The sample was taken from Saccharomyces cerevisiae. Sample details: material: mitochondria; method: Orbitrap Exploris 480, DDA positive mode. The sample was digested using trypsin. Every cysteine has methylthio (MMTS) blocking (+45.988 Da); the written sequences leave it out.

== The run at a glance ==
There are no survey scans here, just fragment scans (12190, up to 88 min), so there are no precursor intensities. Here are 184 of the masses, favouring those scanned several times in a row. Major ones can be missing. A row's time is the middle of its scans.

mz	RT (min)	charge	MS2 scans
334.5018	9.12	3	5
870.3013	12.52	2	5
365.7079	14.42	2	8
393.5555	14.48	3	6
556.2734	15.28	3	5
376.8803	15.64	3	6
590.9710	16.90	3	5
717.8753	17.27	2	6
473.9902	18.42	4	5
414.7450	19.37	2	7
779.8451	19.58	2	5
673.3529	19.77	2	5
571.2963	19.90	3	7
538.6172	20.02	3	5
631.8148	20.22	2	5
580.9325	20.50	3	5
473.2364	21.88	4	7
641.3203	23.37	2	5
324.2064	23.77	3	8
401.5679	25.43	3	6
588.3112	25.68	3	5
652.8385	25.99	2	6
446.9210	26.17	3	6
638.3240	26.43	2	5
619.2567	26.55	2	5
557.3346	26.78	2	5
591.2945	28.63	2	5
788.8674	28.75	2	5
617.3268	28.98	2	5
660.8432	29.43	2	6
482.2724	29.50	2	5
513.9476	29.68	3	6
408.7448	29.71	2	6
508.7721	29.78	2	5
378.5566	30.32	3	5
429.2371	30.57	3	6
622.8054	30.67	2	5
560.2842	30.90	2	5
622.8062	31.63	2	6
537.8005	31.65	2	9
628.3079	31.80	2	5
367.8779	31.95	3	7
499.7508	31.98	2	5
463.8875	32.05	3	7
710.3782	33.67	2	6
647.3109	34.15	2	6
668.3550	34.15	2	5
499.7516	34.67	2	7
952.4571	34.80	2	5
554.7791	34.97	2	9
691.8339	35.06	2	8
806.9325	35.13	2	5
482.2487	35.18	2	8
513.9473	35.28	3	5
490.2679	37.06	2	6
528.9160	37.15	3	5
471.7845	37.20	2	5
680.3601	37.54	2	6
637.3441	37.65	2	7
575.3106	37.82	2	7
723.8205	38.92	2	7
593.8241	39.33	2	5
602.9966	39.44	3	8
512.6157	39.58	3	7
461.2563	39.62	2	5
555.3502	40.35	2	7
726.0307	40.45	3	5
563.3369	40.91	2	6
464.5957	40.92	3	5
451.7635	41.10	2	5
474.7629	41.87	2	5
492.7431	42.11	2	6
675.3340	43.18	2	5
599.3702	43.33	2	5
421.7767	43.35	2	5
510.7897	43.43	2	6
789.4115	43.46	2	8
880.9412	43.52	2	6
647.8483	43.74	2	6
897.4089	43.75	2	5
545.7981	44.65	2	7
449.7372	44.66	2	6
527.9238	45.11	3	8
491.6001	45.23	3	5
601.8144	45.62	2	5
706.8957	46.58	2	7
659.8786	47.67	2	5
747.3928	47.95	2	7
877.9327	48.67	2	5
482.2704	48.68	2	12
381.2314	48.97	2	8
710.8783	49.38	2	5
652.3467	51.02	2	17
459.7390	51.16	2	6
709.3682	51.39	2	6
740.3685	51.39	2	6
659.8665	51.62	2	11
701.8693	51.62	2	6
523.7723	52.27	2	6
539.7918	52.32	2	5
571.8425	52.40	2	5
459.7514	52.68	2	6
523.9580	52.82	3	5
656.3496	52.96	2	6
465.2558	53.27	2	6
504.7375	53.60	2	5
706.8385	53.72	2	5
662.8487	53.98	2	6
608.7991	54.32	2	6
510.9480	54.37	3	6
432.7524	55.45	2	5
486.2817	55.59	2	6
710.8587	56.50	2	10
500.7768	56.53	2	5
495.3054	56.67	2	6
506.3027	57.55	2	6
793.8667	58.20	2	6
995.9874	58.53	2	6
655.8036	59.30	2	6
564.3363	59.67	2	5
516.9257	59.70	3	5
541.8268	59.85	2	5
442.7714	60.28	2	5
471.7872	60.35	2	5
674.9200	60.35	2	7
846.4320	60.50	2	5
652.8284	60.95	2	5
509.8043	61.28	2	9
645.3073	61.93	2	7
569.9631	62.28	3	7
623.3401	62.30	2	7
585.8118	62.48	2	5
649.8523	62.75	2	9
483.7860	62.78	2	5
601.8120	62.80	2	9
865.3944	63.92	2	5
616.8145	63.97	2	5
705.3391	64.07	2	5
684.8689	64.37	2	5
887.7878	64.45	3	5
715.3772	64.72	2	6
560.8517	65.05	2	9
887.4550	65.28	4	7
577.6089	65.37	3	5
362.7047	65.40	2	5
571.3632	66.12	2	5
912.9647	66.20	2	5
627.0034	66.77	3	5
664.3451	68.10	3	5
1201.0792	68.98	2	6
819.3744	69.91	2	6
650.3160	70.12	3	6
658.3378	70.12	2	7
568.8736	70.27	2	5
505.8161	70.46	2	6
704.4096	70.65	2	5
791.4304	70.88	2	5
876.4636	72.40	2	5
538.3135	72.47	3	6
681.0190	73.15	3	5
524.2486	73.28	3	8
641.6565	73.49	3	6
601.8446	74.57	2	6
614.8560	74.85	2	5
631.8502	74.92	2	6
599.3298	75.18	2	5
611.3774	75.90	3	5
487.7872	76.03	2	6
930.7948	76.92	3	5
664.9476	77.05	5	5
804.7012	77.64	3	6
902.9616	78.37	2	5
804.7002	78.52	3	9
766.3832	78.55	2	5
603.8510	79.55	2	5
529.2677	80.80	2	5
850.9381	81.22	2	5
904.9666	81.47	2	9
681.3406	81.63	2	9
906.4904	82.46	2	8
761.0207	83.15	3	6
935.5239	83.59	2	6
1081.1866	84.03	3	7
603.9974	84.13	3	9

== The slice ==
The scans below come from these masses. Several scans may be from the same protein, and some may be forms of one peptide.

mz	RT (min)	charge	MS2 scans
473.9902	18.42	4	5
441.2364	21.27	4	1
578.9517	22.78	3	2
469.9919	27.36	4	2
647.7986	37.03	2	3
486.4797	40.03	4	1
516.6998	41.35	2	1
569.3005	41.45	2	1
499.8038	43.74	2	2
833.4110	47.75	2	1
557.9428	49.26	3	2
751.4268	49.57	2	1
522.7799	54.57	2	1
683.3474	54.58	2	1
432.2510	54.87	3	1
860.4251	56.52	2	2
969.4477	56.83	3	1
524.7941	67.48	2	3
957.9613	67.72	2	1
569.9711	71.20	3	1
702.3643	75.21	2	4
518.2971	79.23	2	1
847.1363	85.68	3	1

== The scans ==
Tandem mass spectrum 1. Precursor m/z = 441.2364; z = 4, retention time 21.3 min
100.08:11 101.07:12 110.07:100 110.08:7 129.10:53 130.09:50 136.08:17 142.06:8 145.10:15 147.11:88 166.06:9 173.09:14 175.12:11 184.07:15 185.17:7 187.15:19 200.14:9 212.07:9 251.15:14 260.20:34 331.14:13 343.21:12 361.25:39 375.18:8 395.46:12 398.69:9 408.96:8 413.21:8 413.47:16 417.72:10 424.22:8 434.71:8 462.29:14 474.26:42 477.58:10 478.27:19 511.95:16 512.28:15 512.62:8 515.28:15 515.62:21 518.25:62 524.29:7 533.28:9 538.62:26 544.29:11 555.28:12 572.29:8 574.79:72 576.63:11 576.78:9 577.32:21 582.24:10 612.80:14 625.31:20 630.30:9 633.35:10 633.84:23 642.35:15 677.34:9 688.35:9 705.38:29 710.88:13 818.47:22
Peptide: NNLHQSIHIQDTTIK
Chance of being right: 99%
Other candidates: none in contention
From: Mitochondrial translation optimization protein 1 (MTO1, P53070)
Fragment ions:
147.11: y1 +K
260.20: y2 +I
361.25: y3 +T
462.29: y4 +T
577.32: y5 +D
705.38: y6 +Q
818.47: y7 +I
478.27: y8++ +H
642.35: y11++ +QSI
710.88: y12++ +H
474.26: y12+++
511.95: y13+++ +L
129.10: y1-H2O
130.09: y1-NH3
688.35: y6-NH3
633.35: y11-H2O++
633.84: y11-NH3++
212.07: b2-NH3
251.15: int(LH)
101.07: imm. Q
110.07: imm. H

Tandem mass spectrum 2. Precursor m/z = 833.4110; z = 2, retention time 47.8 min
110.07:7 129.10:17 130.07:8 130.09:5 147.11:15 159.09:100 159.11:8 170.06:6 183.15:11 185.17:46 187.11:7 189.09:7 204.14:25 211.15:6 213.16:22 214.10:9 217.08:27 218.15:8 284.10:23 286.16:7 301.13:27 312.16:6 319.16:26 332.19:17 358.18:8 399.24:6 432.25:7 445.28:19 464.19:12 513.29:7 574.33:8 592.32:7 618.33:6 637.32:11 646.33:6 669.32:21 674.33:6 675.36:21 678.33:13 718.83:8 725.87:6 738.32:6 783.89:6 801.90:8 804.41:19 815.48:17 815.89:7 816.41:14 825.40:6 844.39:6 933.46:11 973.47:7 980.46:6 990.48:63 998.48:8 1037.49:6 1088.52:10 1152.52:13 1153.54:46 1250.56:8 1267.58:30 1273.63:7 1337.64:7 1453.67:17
Peptide: IVWNYGEETELNAK
Chance of being right: 99%
Other candidates: none in contention
From: Respiratory growth induced protein 2 (RGI2, P40188)
Fragment ions:
147.11: y1 +K
218.15: y2 +A
332.19: y3 +N
445.28: y4 +L
804.41: y7 +ETE
933.46: y8 +E
990.48: y9 +G
1153.54: y10 +Y
1267.58: y11 +N
1453.67: y12 +W
213.16: b2 +IV
399.24: b3 +W
513.29: b4 +N
129.10: y1-H2O
130.09: y1-NH3
1250.56: y11-NH3
718.83: y12-NH3++
185.17: a2
286.16: int(VW)
464.19: int(WNY)
159.09: imm. W

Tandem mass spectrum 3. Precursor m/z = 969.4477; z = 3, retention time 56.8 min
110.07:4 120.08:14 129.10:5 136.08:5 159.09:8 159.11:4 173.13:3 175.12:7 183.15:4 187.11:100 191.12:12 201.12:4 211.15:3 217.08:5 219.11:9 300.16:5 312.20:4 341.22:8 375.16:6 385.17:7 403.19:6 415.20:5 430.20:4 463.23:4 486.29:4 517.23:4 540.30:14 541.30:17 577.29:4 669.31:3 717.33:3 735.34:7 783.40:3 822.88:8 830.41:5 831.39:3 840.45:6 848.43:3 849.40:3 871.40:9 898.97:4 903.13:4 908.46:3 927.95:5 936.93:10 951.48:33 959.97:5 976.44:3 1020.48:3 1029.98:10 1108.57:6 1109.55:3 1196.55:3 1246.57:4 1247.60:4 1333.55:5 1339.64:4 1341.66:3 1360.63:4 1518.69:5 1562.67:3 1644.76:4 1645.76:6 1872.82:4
Peptide: AFSSLNDIPITPSHDNNPHSFAEPMPA
Chance of being right: 60%
Other candidates: none in contention
From: Protein SYG1 (SYG1, P40528), if the peptide is right
Fragment ions:
187.11: y2 +PA
415.20: y4 +PM
1029.98: y19++
219.11: b2 +AF
735.34: b7
848.43: b8 +I
1246.57: b23++
1360.63: b25++ +PM
375.16: b4-H2O
717.33: b7-H2O
830.41: b8-H2O
831.39: b8-NH3
1020.48: b19-H2O++
191.12: a2
173.13: int(SL-CO)
183.15: int(IP-CO)
201.12: int(SL)
211.15: int(IP)
312.20: int(PIT)
430.20: int(SLND)
110.07: imm. H
120.08: imm. F

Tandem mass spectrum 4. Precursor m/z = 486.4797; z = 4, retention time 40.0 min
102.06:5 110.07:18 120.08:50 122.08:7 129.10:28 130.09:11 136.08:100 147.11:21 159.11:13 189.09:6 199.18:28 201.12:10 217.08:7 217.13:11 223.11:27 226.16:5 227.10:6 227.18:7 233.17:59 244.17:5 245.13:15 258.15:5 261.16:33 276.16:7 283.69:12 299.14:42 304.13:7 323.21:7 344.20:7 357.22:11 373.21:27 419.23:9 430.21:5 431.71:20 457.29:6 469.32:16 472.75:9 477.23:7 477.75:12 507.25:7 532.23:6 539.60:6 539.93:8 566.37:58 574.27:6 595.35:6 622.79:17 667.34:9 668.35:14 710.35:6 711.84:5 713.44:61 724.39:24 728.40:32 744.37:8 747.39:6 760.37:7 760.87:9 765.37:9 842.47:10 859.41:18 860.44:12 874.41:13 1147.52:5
Peptide: YYPPFVLHDAHDDPEK
Chance of being right: 90%
Other candidates: none in contention
From: Respiratory growth induced protein 2 (RGI2, P40188)
Fragment ions:
147.11: y1 +K
276.16: y2 +E
373.21: y3 +P
532.23: y9++
711.84: y12++ +FVL
760.37: y13++ +P
507.25: y13+++
539.60: y14+++ +P
129.10: y1-H2O
130.09: y1-NH3
258.15: y2-H2O
299.14: a2
344.20: int(PFV)
102.06: imm. E
110.07: imm. H
120.08: imm. F
136.08: imm. Y
539.93: y14+++ isotope
760.87: y13++ isotope

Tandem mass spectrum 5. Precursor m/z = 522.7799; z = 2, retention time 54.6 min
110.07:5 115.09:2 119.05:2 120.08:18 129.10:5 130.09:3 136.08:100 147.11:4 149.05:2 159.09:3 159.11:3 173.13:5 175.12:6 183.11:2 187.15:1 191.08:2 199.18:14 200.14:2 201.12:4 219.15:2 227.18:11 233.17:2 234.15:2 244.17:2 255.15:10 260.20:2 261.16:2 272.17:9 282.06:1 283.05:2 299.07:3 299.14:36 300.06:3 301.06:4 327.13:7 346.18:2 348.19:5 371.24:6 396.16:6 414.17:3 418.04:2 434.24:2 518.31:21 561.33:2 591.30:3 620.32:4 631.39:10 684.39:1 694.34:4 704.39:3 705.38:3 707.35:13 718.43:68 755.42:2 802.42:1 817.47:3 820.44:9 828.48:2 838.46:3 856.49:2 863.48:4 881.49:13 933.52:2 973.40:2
Peptide: YYSLFVPR
Chance of being right: 99%
Other candidates: none in contention
From: Protein FMP27, mitochondrial (FMP27, Q06179)
Fragment ions:
175.12: y1 +R
272.17: y2 +P
371.24: y3 +V
518.31: y4 +F
631.39: y5 +L
718.43: y6 +S
881.49: y7 +Y
327.13: b2 +YY
414.17: b3 +S
255.15: y2-NH3
863.48: y7-H2O
396.16: b3-H2O
299.14: a2
173.13: int(SL-CO)
183.11: int(SL-H2O)
201.12: int(SL)
233.17: int(LF-CO)
261.16: int(LF)
348.19: int(SLF)
120.08: imm. F
136.08: imm. Y

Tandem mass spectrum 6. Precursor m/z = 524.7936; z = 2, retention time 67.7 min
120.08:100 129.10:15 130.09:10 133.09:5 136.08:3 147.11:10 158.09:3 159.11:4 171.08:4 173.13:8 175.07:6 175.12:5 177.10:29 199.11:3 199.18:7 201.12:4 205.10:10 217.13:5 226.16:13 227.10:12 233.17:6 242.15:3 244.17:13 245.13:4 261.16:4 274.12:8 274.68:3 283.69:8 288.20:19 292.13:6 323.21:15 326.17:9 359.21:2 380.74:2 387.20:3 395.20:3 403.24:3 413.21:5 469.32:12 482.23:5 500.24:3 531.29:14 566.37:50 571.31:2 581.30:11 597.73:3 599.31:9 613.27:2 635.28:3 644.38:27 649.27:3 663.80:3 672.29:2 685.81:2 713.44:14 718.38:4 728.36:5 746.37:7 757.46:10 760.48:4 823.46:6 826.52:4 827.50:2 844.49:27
Peptide: GFSLLQDLR
Chance of being right: 99%
Other candidates: none in contention
From: Protein SYG1 (SYG1, P40528)
Fragment ions:
175.12: y1 +R
288.20: y2 +L
531.29: y4 +QD
644.38: y5 +L
757.46: y6 +L
844.49: y7 +S
205.10: b2 +GF
292.13: b3 +S
158.09: y1-NH3
274.12: b3-H2O
387.20: b4-H2O
177.10: a2
173.13: int(SL-CO)
201.12: int(SL)
242.15: int(LQ)
120.08: imm. F

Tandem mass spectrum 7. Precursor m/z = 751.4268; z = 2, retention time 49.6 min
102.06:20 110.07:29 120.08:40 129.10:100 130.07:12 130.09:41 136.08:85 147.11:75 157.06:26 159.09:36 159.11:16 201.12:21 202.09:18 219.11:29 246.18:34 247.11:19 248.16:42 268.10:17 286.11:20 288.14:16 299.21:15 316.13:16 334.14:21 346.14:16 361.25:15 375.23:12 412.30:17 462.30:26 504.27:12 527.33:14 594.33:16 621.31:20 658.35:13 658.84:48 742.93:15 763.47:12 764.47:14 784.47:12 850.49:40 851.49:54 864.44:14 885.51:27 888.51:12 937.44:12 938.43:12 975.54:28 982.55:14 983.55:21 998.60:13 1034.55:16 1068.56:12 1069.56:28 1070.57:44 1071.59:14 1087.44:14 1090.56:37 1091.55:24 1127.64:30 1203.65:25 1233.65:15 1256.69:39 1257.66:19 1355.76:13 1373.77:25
Peptide: KGLLDSGITIEEVK
Chance of being right: 99%
Other candidates: none in contention
From: Large ribosomal subunit protein bL9m (MRPL50, P53724)
Fragment ions:
147.11: y1 +K
246.18: y2 +V
375.23: y3 +E
504.27: y4 +E
888.51: y8
975.54: y9 +S
1090.56: y10 +D
1203.65: y11 +L
1373.77: y13 +GL
299.21: b3 +KGL
412.30: b4 +L
527.33: b5 +D
784.47: b8 +SGI
885.51: b9 +T
998.60: b10 +I
1127.64: b11 +E
1256.69: b12 +E
1355.76: b13 +V
129.10: y1-H2O
130.09: y1-NH3
742.93: parent-NH3++
102.06: imm. E

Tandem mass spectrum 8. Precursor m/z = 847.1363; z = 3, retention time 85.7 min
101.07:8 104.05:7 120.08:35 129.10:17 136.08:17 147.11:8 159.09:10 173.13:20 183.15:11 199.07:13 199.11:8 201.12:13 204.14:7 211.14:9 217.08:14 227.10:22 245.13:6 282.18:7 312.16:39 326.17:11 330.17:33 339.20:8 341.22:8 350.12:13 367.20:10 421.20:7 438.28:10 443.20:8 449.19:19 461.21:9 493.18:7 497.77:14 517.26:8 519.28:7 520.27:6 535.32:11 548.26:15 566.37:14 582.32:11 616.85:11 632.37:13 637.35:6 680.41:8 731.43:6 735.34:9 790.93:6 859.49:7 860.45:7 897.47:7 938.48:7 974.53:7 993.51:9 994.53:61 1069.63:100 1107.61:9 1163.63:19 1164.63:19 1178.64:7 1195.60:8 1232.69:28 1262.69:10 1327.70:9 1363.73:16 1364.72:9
Peptide: ISHWLINELGVVAIPPTEFYIK
Chance of being right: 90%
Other candidates: none in contention
From: Probable kynurenine--oxoglutarate transaminase BNA3 (BNA3, P47039)
Fragment ions:
147.11: y1 +K
897.47: y7
994.53: y8 +P
497.77: y8++
1107.61: y9 +I
1178.64: y10 +A
201.12: b2 +IS
637.35: b5 +HWL
993.51: b8 +INE
1163.63: b10 +LG
582.32: b10++
1262.69: b11 +V
129.10: y1-H2O
173.13: a2
282.18: int(AIP)
341.22: int(LIN)
735.34: int(PPTEFY)
120.08: imm. F
136.08: imm. Y
159.09: imm. W
1164.63: b10 isotope

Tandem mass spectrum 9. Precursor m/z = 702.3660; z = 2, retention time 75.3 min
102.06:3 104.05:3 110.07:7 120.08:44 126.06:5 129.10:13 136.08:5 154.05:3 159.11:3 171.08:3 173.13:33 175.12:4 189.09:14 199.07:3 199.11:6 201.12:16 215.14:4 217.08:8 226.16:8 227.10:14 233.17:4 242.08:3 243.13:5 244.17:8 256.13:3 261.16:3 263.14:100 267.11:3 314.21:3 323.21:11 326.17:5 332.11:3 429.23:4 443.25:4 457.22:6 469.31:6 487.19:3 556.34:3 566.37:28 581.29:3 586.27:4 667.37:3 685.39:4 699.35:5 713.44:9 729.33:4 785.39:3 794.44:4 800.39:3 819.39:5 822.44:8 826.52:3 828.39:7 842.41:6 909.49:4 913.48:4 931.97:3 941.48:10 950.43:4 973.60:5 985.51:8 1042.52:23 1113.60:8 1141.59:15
Peptide: SIIELEHYGVPF
Chance of being right: 99%
Other candidates: none in contention
From: Succinate dehydrogenase [ubiquinone] flavoprotein subunit, mitochondrial (SDH1, Q00711)
Fragment ions:
263.14: y2 +PF
201.12: b2 +SI
314.21: b3 +I
443.25: b4 +E
556.34: b5 +L
822.44: b7 +EH
985.51: b8 +Y
1042.52: b9 +G
1141.59: b10 +V
667.37: b6-H2O
173.13: a2
794.44: a7
1113.60: a10
215.14: int(IE-CO)
243.13: int(IE)
267.11: int(EH)
457.22: int(HYGV)
487.19: int(EHYG)
102.06: imm. E
110.07: imm. H
120.08: imm. F
136.08: imm. Y

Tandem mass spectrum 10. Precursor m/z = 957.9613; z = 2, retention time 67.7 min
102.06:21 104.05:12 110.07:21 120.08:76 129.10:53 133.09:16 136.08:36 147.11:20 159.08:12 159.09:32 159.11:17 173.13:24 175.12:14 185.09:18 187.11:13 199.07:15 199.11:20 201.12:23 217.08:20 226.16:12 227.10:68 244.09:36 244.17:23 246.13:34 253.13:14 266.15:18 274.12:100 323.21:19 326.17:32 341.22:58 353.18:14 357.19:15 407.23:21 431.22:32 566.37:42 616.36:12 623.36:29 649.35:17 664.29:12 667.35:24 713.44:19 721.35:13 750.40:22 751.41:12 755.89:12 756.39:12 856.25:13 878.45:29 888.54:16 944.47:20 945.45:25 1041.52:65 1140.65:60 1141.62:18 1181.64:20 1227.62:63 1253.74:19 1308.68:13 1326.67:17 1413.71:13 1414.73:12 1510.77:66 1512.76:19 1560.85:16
Peptide: SWMPSVSVYQTAFQQR
Chance of being right: 99%
Other candidates: none in contention
From: Protein SYG1 (SYG1, P40528)
Fragment ions:
175.12: y1 +R
649.35: y5
750.40: y6 +T
878.45: y7 +Q
1041.52: y8 +Y
1227.62: y10 +SV
1326.67: y11 +V
1413.71: y12 +S
1510.77: y13 +P
755.89: y13++
274.12: b2 +SW
1308.68: y11-H2O
246.13: a2
104.05: imm. M
120.08: imm. F
136.08: imm. Y
159.09: imm. W
756.39: y13++ isotope

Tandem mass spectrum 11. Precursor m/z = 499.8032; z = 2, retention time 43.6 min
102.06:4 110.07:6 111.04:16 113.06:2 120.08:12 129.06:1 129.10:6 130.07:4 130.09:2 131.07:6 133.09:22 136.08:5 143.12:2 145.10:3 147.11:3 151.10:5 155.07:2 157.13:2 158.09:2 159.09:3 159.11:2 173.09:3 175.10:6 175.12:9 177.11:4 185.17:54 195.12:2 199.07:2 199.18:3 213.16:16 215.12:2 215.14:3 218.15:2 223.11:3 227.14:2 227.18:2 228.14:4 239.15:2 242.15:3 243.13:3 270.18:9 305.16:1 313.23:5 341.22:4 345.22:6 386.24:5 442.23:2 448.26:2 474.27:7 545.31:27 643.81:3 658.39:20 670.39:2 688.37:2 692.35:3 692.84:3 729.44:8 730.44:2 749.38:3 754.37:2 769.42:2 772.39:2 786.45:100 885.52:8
Peptide: LVGAIAELGR
Chance of being right: 99%
Other candidates: none in contention
From: Probable proline--tRNA ligase, mitochondrial (AIM10, P39965)
Fragment ions:
175.12: y1 +R
345.22: y3 +LG
474.27: y4 +E
545.31: y5 +A
658.39: y6 +I
786.45: y8 +GA
885.52: y9 +V
213.16: b2 +LV
270.18: b3 +G
341.22: b4 +A
158.09: y1-NH3
215.12: y2-NH3
769.42: y8-NH3
185.17: a2
313.23: a4
228.14: int(VGA)
242.15: int(GAI)
102.06: imm. E

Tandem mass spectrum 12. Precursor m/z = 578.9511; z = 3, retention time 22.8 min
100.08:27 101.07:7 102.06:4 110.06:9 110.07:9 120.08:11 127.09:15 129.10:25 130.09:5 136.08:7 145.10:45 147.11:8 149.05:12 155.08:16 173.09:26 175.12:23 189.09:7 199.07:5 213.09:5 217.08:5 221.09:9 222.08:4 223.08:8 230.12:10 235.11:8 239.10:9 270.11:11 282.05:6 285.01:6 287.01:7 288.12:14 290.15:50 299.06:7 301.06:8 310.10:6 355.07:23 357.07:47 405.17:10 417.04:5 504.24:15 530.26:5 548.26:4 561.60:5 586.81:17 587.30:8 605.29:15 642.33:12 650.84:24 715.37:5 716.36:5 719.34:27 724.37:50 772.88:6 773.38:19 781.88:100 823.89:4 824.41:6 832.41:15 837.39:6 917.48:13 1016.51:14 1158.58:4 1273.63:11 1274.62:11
Peptide: ATDFQRPTVNTVDDR
Chance of being right: 99%
Other candidates: none in contention
From: Protein SYG1 (SYG1, P40528)
Fragment ions:
175.12: y1 +R
290.15: y2 +D
405.17: y3 +D
504.24: y4 +V
605.29: y5 +T
586.81: y10++
650.84: y11++ +Q
724.37: y12++ +F
781.88: y13++ +D
832.41: y14++ +T
173.09: b2 +AT
288.12: b3 +D
719.34: b6 +FQR
1016.51: b9 +PTV
642.33: y11-NH3++
715.37: y12-H2O++
772.88: y13-H2O++
773.38: y13-NH3++
823.89: y14-NH3++
155.08: b2-H2O
270.11: b3-H2O
145.10: a2
189.09: int(TD-CO)
217.08: int(TD)
101.07: imm. Q
120.08: imm. F

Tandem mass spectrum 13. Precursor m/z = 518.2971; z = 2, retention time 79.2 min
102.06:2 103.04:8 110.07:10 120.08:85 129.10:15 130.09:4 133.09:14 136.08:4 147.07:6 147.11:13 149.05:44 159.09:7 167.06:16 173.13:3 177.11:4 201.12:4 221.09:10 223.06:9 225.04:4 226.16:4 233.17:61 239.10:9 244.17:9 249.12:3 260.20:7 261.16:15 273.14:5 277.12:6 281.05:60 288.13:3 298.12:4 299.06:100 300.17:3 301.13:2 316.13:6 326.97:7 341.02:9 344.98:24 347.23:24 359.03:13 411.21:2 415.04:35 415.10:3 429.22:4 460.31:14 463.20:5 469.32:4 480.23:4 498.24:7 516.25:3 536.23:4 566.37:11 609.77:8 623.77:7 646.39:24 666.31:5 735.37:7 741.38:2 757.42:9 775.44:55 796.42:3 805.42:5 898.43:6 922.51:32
Peptide: LFEWLSLK
Chance of being right: 99%
Other candidates: none in contention
From: Protein FMP27, mitochondrial (FMP27, Q06179)
Fragment ions:
147.11: y1 +K
260.20: y2 +L
347.23: y3 +S
460.31: y4 +L
646.39: y5 +W
775.44: y6 +E
922.51: y7 +F
261.16: b2 +LF
129.10: y1-H2O
130.09: y1-NH3
233.17: a2
411.21: int(EWL-H2O)
429.22: int(EWL)
463.20: int(FEW)
102.06: imm. E
120.08: imm. F
159.09: imm. W

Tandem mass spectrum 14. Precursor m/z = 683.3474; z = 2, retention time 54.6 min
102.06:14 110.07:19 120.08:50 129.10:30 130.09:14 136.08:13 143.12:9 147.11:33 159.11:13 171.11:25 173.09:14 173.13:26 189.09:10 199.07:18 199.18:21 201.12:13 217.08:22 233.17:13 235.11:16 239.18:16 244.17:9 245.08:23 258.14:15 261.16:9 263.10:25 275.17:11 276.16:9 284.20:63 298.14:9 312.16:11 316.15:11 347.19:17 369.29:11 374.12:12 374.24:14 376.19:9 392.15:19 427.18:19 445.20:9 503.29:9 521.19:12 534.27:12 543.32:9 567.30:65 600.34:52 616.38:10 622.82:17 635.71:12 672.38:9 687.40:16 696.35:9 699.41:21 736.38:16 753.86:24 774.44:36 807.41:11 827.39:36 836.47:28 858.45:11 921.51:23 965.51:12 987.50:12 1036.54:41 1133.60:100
Peptide: ESIDFSALEVQK
Chance of being right: 99%
Other candidates: none in contention
From: Mitochondrial translation optimization protein 1 (MTO1, P53070)
Fragment ions:
147.11: y1 +K
275.17: y2 +Q
374.24: y3 +V
503.29: y4 +E
774.44: y7 +SAL
921.51: y8 +F
1036.54: y9 +D
217.08: b2 +ES
445.20: b4 +ID
129.10: y1-H2O
130.09: y1-NH3
258.14: y2-NH3
199.07: b2-H2O
312.16: b3-H2O
427.18: b4-H2O
102.06: a1
189.09: a2
298.14: int(SID-H2O)
316.15: int(SID)
376.19: int(IDF)
120.08: imm. F

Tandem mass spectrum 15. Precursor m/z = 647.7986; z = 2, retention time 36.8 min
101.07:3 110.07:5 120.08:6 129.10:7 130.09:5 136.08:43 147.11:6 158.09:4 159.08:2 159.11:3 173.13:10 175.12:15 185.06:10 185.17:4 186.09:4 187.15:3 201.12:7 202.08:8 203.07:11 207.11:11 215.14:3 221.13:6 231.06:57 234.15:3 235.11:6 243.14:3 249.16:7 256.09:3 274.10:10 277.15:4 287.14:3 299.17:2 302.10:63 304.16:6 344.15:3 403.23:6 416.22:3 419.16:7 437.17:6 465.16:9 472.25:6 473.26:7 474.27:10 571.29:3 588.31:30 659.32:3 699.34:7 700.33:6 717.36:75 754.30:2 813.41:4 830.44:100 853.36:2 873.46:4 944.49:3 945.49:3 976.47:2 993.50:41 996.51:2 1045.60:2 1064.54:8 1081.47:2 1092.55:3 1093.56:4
Peptide: DDAYLENAVER
Chance of being right: 99%
Other candidates: none in contention
From: Probable kynurenine--oxoglutarate transaminase BNA3 (BNA3, P47039)
Fragment ions:
175.12: y1 +R
304.16: y2 +E
403.23: y3 +V
474.27: y4 +A
588.31: y5 +N
717.36: y6 +E
830.44: y7 +L
993.50: y8 +Y
1064.54: y9 +A
231.06: b2 +DD
302.10: b3 +A
465.16: b4 +Y
158.09: y1-NH3
287.14: y2-NH3
571.29: y5-NH3
699.34: y6-H2O
700.33: y6-NH3
813.41: y7-NH3
976.47: y8-NH3
203.07: a2
274.10: a3
437.17: a4
186.09: int(NA)
207.11: int(AY-CO)
215.14: int(LE-CO)
235.11: int(AY)
243.14: int(LE)
249.16: int(YL-CO)
277.15: int(YL)
136.08: imm. Y

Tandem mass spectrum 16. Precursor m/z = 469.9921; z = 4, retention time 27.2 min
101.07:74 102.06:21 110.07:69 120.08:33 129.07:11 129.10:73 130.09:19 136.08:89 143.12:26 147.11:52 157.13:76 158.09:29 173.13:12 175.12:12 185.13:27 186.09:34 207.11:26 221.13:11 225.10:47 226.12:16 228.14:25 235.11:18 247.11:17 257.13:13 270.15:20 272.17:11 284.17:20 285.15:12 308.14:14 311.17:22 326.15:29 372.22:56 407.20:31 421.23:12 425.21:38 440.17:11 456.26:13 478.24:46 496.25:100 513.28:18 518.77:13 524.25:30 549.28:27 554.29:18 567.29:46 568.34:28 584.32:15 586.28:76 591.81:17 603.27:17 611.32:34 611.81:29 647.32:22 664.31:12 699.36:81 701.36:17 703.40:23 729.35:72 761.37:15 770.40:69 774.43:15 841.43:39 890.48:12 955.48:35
Peptide: SHTVAAQGGINAALGNMHK
Chance of being right: 99%
Other candidates: none in contention
From: Succinate dehydrogenase [ubiquinone] flavoprotein subunit, mitochondrial (SDH1, Q00711)
Fragment ions:
147.11: y1 +K
284.17: y2 +H
586.28: y5 +GNM
699.36: y6 +L
770.40: y7 +A
841.43: y8 +A
421.23: y8++
955.48: y9 +N
478.24: y9++
591.81: y12++ +GGI
225.10: b2 +SH
326.15: b3 +T
425.21: b4 +V
496.25: b5 +A
567.29: b6 +A
518.77: b11++
554.29: b12++ +A
129.10: y1-H2O
130.09: y1-NH3
647.32: y13-NH3++
308.14: b3-H2O
407.20: b4-H2O
549.28: b6-H2O
157.13: int(AL-CO)
158.09: int(QG-CO)
185.13: int(AL)
186.09: int(QG)
228.14: int(IN)
257.13: int(AQG)
285.15: int(GIN)
440.17: int(GNMH)
101.07: imm. Q
110.07: imm. H

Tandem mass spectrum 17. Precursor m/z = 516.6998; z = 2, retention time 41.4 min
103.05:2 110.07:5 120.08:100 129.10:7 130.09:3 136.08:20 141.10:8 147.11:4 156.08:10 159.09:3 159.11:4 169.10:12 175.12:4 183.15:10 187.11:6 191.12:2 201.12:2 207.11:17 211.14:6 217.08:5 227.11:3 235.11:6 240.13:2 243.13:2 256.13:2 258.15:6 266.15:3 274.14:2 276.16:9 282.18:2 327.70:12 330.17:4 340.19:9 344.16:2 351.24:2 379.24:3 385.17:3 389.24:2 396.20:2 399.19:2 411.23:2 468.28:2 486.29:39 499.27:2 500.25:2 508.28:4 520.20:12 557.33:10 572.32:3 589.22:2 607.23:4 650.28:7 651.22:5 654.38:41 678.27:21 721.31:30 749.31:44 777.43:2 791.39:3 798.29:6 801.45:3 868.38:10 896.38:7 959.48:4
Peptide: AYFSCTSAH
Chance of being right: 25%
Other candidates: none in contention
From: Succinate dehydrogenase [ubiquinone] flavoprotein subunit, mitochondrial (SDH1, Q00711) (or a close relative), if the peptide is right
Fragment ions:
156.08: y1 +H
227.11: y2 +A
651.22: y6
798.29: y7 +F
235.11: b2 +AY
207.11: a2
110.07: imm. H
120.08: imm. F
136.08: imm. Y

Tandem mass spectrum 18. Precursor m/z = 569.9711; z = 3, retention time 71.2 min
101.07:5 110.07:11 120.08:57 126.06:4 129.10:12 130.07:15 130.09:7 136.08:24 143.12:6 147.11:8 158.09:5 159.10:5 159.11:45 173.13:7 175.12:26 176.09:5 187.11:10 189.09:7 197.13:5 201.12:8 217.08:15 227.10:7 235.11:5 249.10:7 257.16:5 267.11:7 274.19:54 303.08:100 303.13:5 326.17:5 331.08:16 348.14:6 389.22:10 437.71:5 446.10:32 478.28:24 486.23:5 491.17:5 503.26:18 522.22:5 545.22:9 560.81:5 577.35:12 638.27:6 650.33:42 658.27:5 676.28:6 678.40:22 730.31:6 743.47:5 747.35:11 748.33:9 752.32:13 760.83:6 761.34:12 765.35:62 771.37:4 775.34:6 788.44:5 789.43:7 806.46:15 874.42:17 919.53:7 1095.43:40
Peptide: SETTQELLQTVGFVR
Chance of being right: 99%
Other candidates: none in contention
From: Probable proline--tRNA ligase, mitochondrial (AIM10, P39965)
Fragment ions:
175.12: y1 +R
274.19: y2 +V
478.28: y4 +GF
577.35: y5 +V
678.40: y6 +T
806.46: y7 +Q
919.53: y8 +L
217.08: b2 +SE
676.28: b6
158.09: y1-NH3
257.16: y2-NH3
788.44: y7-H2O
789.43: y7-NH3
658.27: b6-H2O
189.09: a2
101.07: imm. Q
120.08: imm. F

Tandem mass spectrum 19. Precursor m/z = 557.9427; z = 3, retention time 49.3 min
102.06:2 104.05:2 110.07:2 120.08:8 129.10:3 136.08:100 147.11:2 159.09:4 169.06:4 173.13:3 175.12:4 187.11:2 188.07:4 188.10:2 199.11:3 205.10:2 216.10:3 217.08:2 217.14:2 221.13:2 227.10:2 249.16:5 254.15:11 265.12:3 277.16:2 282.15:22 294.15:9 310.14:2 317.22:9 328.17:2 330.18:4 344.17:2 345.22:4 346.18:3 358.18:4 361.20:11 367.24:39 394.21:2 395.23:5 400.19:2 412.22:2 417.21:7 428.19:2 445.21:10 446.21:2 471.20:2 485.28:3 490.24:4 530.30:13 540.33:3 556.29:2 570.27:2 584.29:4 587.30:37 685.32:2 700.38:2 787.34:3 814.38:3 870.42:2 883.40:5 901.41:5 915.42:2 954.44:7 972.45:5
Peptide: FADHLTESAIPEWR
Chance of being right: 99%
Other candidates: none in contention
From: Protein SYG1 (SYG1, P40528)
Fragment ions:
175.12: y1 +R
361.20: y2 +W
490.24: y3 +E
587.30: y4 +P
294.15: y4++
700.38: y5 +I
471.20: b4
584.29: b5 +L
814.38: b7 +TE
901.41: b8 +S
972.45: b9 +A
344.17: y2-NH3
570.27: y4-NH3
883.40: b8-H2O
954.44: b9-H2O
556.29: a5
102.06: imm. E
110.07: imm. H
120.08: imm. F
159.09: imm. W

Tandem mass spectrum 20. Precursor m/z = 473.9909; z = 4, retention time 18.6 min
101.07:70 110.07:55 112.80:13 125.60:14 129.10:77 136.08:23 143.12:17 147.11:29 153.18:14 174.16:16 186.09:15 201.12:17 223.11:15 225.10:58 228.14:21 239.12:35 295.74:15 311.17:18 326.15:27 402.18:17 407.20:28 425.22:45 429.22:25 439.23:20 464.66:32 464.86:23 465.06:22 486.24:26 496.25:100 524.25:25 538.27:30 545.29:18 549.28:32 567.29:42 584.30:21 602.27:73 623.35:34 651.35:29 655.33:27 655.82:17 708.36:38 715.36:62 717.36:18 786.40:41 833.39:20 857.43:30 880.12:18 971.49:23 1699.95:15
Compared with scan 16, this peptide measures about 16.00 Da heavier. The peaks in common include scan 16's b2, b3, b4, b5, b6 and y1. Shifted by that mass, divided by the ion's charge: scan 16's y5 to 602.27, y6 to 715.36, y7 to 786.40, y8 to 857.43, y8++ to 429.22.
Peptide: SHTVAAQGGINAALGNM(ox)HK
Chance of being right: 99%
Other candidates: none in contention
From: Succinate dehydrogenase [ubiquinone] flavoprotein subunit, mitochondrial (SDH1, Q00711)
Fragment ions:
147.11: y1 +K
602.27: y5
715.36: y6 +L
786.40: y7 +A
857.43: y8 +A
429.22: y8++
971.49: y9 +N
486.24: y9++
225.10: b2 +SH
326.15: b3 +T
425.22: b4 +V
496.25: b5 +A
567.29: b6 +A
129.10: y1-H2O
655.33: y13-NH3++
407.20: b4-H2O
549.28: b6-H2O
186.09: int(QG)
201.12: int(TV)
228.14: int(IN)
239.12: int(HT)
101.07: imm. Q
110.07: imm. H

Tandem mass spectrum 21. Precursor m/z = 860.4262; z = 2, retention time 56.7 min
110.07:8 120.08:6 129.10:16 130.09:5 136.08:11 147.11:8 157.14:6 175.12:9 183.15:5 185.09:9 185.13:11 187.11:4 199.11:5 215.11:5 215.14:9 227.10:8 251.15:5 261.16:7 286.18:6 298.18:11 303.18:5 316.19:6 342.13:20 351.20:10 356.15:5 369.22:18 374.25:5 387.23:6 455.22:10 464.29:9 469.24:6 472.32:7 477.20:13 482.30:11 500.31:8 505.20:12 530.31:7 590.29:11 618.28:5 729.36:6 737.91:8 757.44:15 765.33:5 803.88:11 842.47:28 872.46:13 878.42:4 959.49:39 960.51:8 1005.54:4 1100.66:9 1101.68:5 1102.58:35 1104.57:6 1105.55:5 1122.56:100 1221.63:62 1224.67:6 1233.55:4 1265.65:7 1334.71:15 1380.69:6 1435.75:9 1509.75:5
Peptide: IPEDYPYPEEILNK
Chance of being right: 99%
Other candidates: none in contention
From: Probable kynurenine--oxoglutarate transaminase BNA3 (BNA3, P47039)
Fragment ions:
147.11: y1 +K
261.16: y2 +N
374.25: y3 +L
842.47: y7
1005.54: y8 +Y
1102.58: y9 +P
1265.65: y10 +Y
1380.69: y11 +D
1509.75: y12 +E
803.88: y13++ +P
455.22: b4
618.28: b5 +Y
1233.55: b10
129.10: y1-H2O
130.09: y1-NH3
183.15: a2
590.29: a5
342.13: int(PED)
356.15: int(PEE)
469.24: int(PEEI)
505.20: int(PEDY)
136.08: imm. Y

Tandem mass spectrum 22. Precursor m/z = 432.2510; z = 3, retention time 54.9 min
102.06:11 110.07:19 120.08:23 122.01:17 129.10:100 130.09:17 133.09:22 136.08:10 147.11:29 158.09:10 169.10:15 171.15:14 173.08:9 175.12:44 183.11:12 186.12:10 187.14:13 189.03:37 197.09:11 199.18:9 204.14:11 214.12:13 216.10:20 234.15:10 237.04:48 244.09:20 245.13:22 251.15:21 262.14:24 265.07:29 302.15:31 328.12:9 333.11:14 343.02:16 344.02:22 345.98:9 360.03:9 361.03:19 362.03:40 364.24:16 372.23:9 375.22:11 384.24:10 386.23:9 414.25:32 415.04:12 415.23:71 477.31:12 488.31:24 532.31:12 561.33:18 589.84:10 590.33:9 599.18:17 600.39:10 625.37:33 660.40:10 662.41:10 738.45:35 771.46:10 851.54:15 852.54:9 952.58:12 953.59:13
Peptide: VNETILHLLDK
Chance of being right: 99%
Other candidates: none in contention
From: Protein FMP27, mitochondrial (FMP27, Q06179)
Fragment ions:
147.11: y1 +K
262.14: y2 +D
375.22: y3 +L
488.31: y4 +L
625.37: y5 +H
738.45: y6 +L
851.54: y7 +I
952.58: y8 +T
214.12: b2 +VN
129.10: y1-H2O
130.09: y1-NH3
532.31: y9-H2O++
197.09: b2-NH3
186.12: a2
364.24: int(ILH)
102.06: imm. E
110.07: imm. H
953.59: y8 isotope

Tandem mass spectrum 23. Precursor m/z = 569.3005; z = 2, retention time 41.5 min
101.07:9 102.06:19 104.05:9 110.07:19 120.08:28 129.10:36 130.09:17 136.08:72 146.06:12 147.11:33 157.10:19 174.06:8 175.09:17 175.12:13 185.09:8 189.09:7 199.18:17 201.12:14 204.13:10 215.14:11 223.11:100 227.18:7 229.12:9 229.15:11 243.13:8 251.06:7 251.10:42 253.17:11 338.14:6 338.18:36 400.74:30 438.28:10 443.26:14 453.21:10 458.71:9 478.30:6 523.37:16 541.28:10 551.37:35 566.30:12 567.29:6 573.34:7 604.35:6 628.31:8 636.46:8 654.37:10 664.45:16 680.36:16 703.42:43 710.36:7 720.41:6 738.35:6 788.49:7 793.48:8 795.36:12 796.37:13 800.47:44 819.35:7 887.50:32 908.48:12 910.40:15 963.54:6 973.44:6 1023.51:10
Peptide: SYSPPQFAIK
Chance of being right: 99%
Other candidates: none in contention
From: Probable kynurenine--oxoglutarate transaminase BNA3 (BNA3, P47039)
Fragment ions:
147.11: y1 +K
478.30: y4 +FAI
703.42: y6 +PQ
800.47: y7 +P
400.74: y7++
887.50: y8 +S
251.10: b2 +SY
338.14: b3 +S
129.10: y1-H2O
130.09: y1-NH3
223.11: a2
157.10: int(SP-CO)
185.09: int(SP)
541.28: int(PPQFA)
654.37: int(PPQFAI)
101.07: imm. Q
120.08: imm. F
136.08: imm. Y

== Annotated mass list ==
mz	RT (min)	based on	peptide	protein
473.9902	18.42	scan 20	SHTVAAQGGINAALGNM(ox)HK	SDH1
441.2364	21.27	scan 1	NNLHQSIHIQDTTIK	MTO1
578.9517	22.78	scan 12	ATDFQRPTVNTVDDR	SYG1
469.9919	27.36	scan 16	SHTVAAQGGINAALGNMHK	SDH1
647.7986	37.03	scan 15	DDAYLENAVER	BNA3
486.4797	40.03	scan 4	YYPPFVLHDAHDDPEK	RGI2
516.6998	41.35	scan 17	AYFSCTSAH (only a guess)	SDH1 (or a close relative), if the peptide is right
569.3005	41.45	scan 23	SYSPPQFAIK	BNA3
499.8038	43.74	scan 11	LVGAIAELGR	AIM10
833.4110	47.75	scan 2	IVWNYGEETELNAK	RGI2
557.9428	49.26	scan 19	FADHLTESAIPEWR	SYG1
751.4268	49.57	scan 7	KGLLDSGITIEEVK	MRPL50
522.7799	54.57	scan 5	YYSLFVPR	FMP27
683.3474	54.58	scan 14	ESIDFSALEVQK	MTO1
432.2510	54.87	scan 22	VNETILHLLDK	FMP27
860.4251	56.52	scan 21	IPEDYPYPEEILNK	BNA3
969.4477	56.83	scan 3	AFSSLNDIPITPSHDNNPHSFAEPMPA (uncertain)	SYG1, if the peptide is right
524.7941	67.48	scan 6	GFSLLQDLR	SYG1
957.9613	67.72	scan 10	SWMPSVSVYQTAFQQR	SYG1
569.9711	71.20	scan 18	SETTQELLQTVGFVR	AIM10
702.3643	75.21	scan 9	SIIELEHYGVPF	SDH1
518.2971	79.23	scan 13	LFEWLSLK	FMP27
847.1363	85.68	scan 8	ISHWLINELGVVAIPPTEFYIK	BNA3

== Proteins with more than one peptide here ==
- Scans 1 and 14: 2 peptides of Mitochondrial translation optimization protein 1 (MTO1, P53070). These scans cover residues 247-258 and 298-312 of its 669 residues.
- Scans 2 and 4: 2 peptides of Respiratory growth induced protein 2 (RGI2, P40188). These scans cover residues 55-70 and 121-134 of its 164 residues.
- Scans 5, 13 and 22: 3 peptides of Protein FMP27, mitochondrial (FMP27, Q06179). These scans cover residues 1358-1365, 2347-2357 and 2465-2472 of its 2628 residues.
- Scans 6, 10, 12 and 19: 4 peptides of Protein SYG1 (SYG1, P40528). These scans cover residues 3-16, 48-63, 219-227 and 874-888 of its 902 residues. Scan 3 may belong here too.
- Scans 8, 15, 21 and 23: 4 peptides of Probable kynurenine--oxoglutarate transaminase BNA3 (BNA3, P47039). These scans cover residues 65-74, 369-382, 388-409 and 426-436 of its 444 residues.
- Scans 9, 16 and 20: 2 peptides of Succinate dehydrogenase [ubiquinone] flavoprotein subunit, mitochondrial (SDH1, Q00711). These scans cover residues 89-107 and 140-151 of its 640 residues. Scan 17 may belong here too.
- Scans 11 and 18: 2 peptides of Probable proline--tRNA ligase, mitochondrial (AIM10, P39965). These scans cover residues 26-40 and 422-431 of its 576 residues.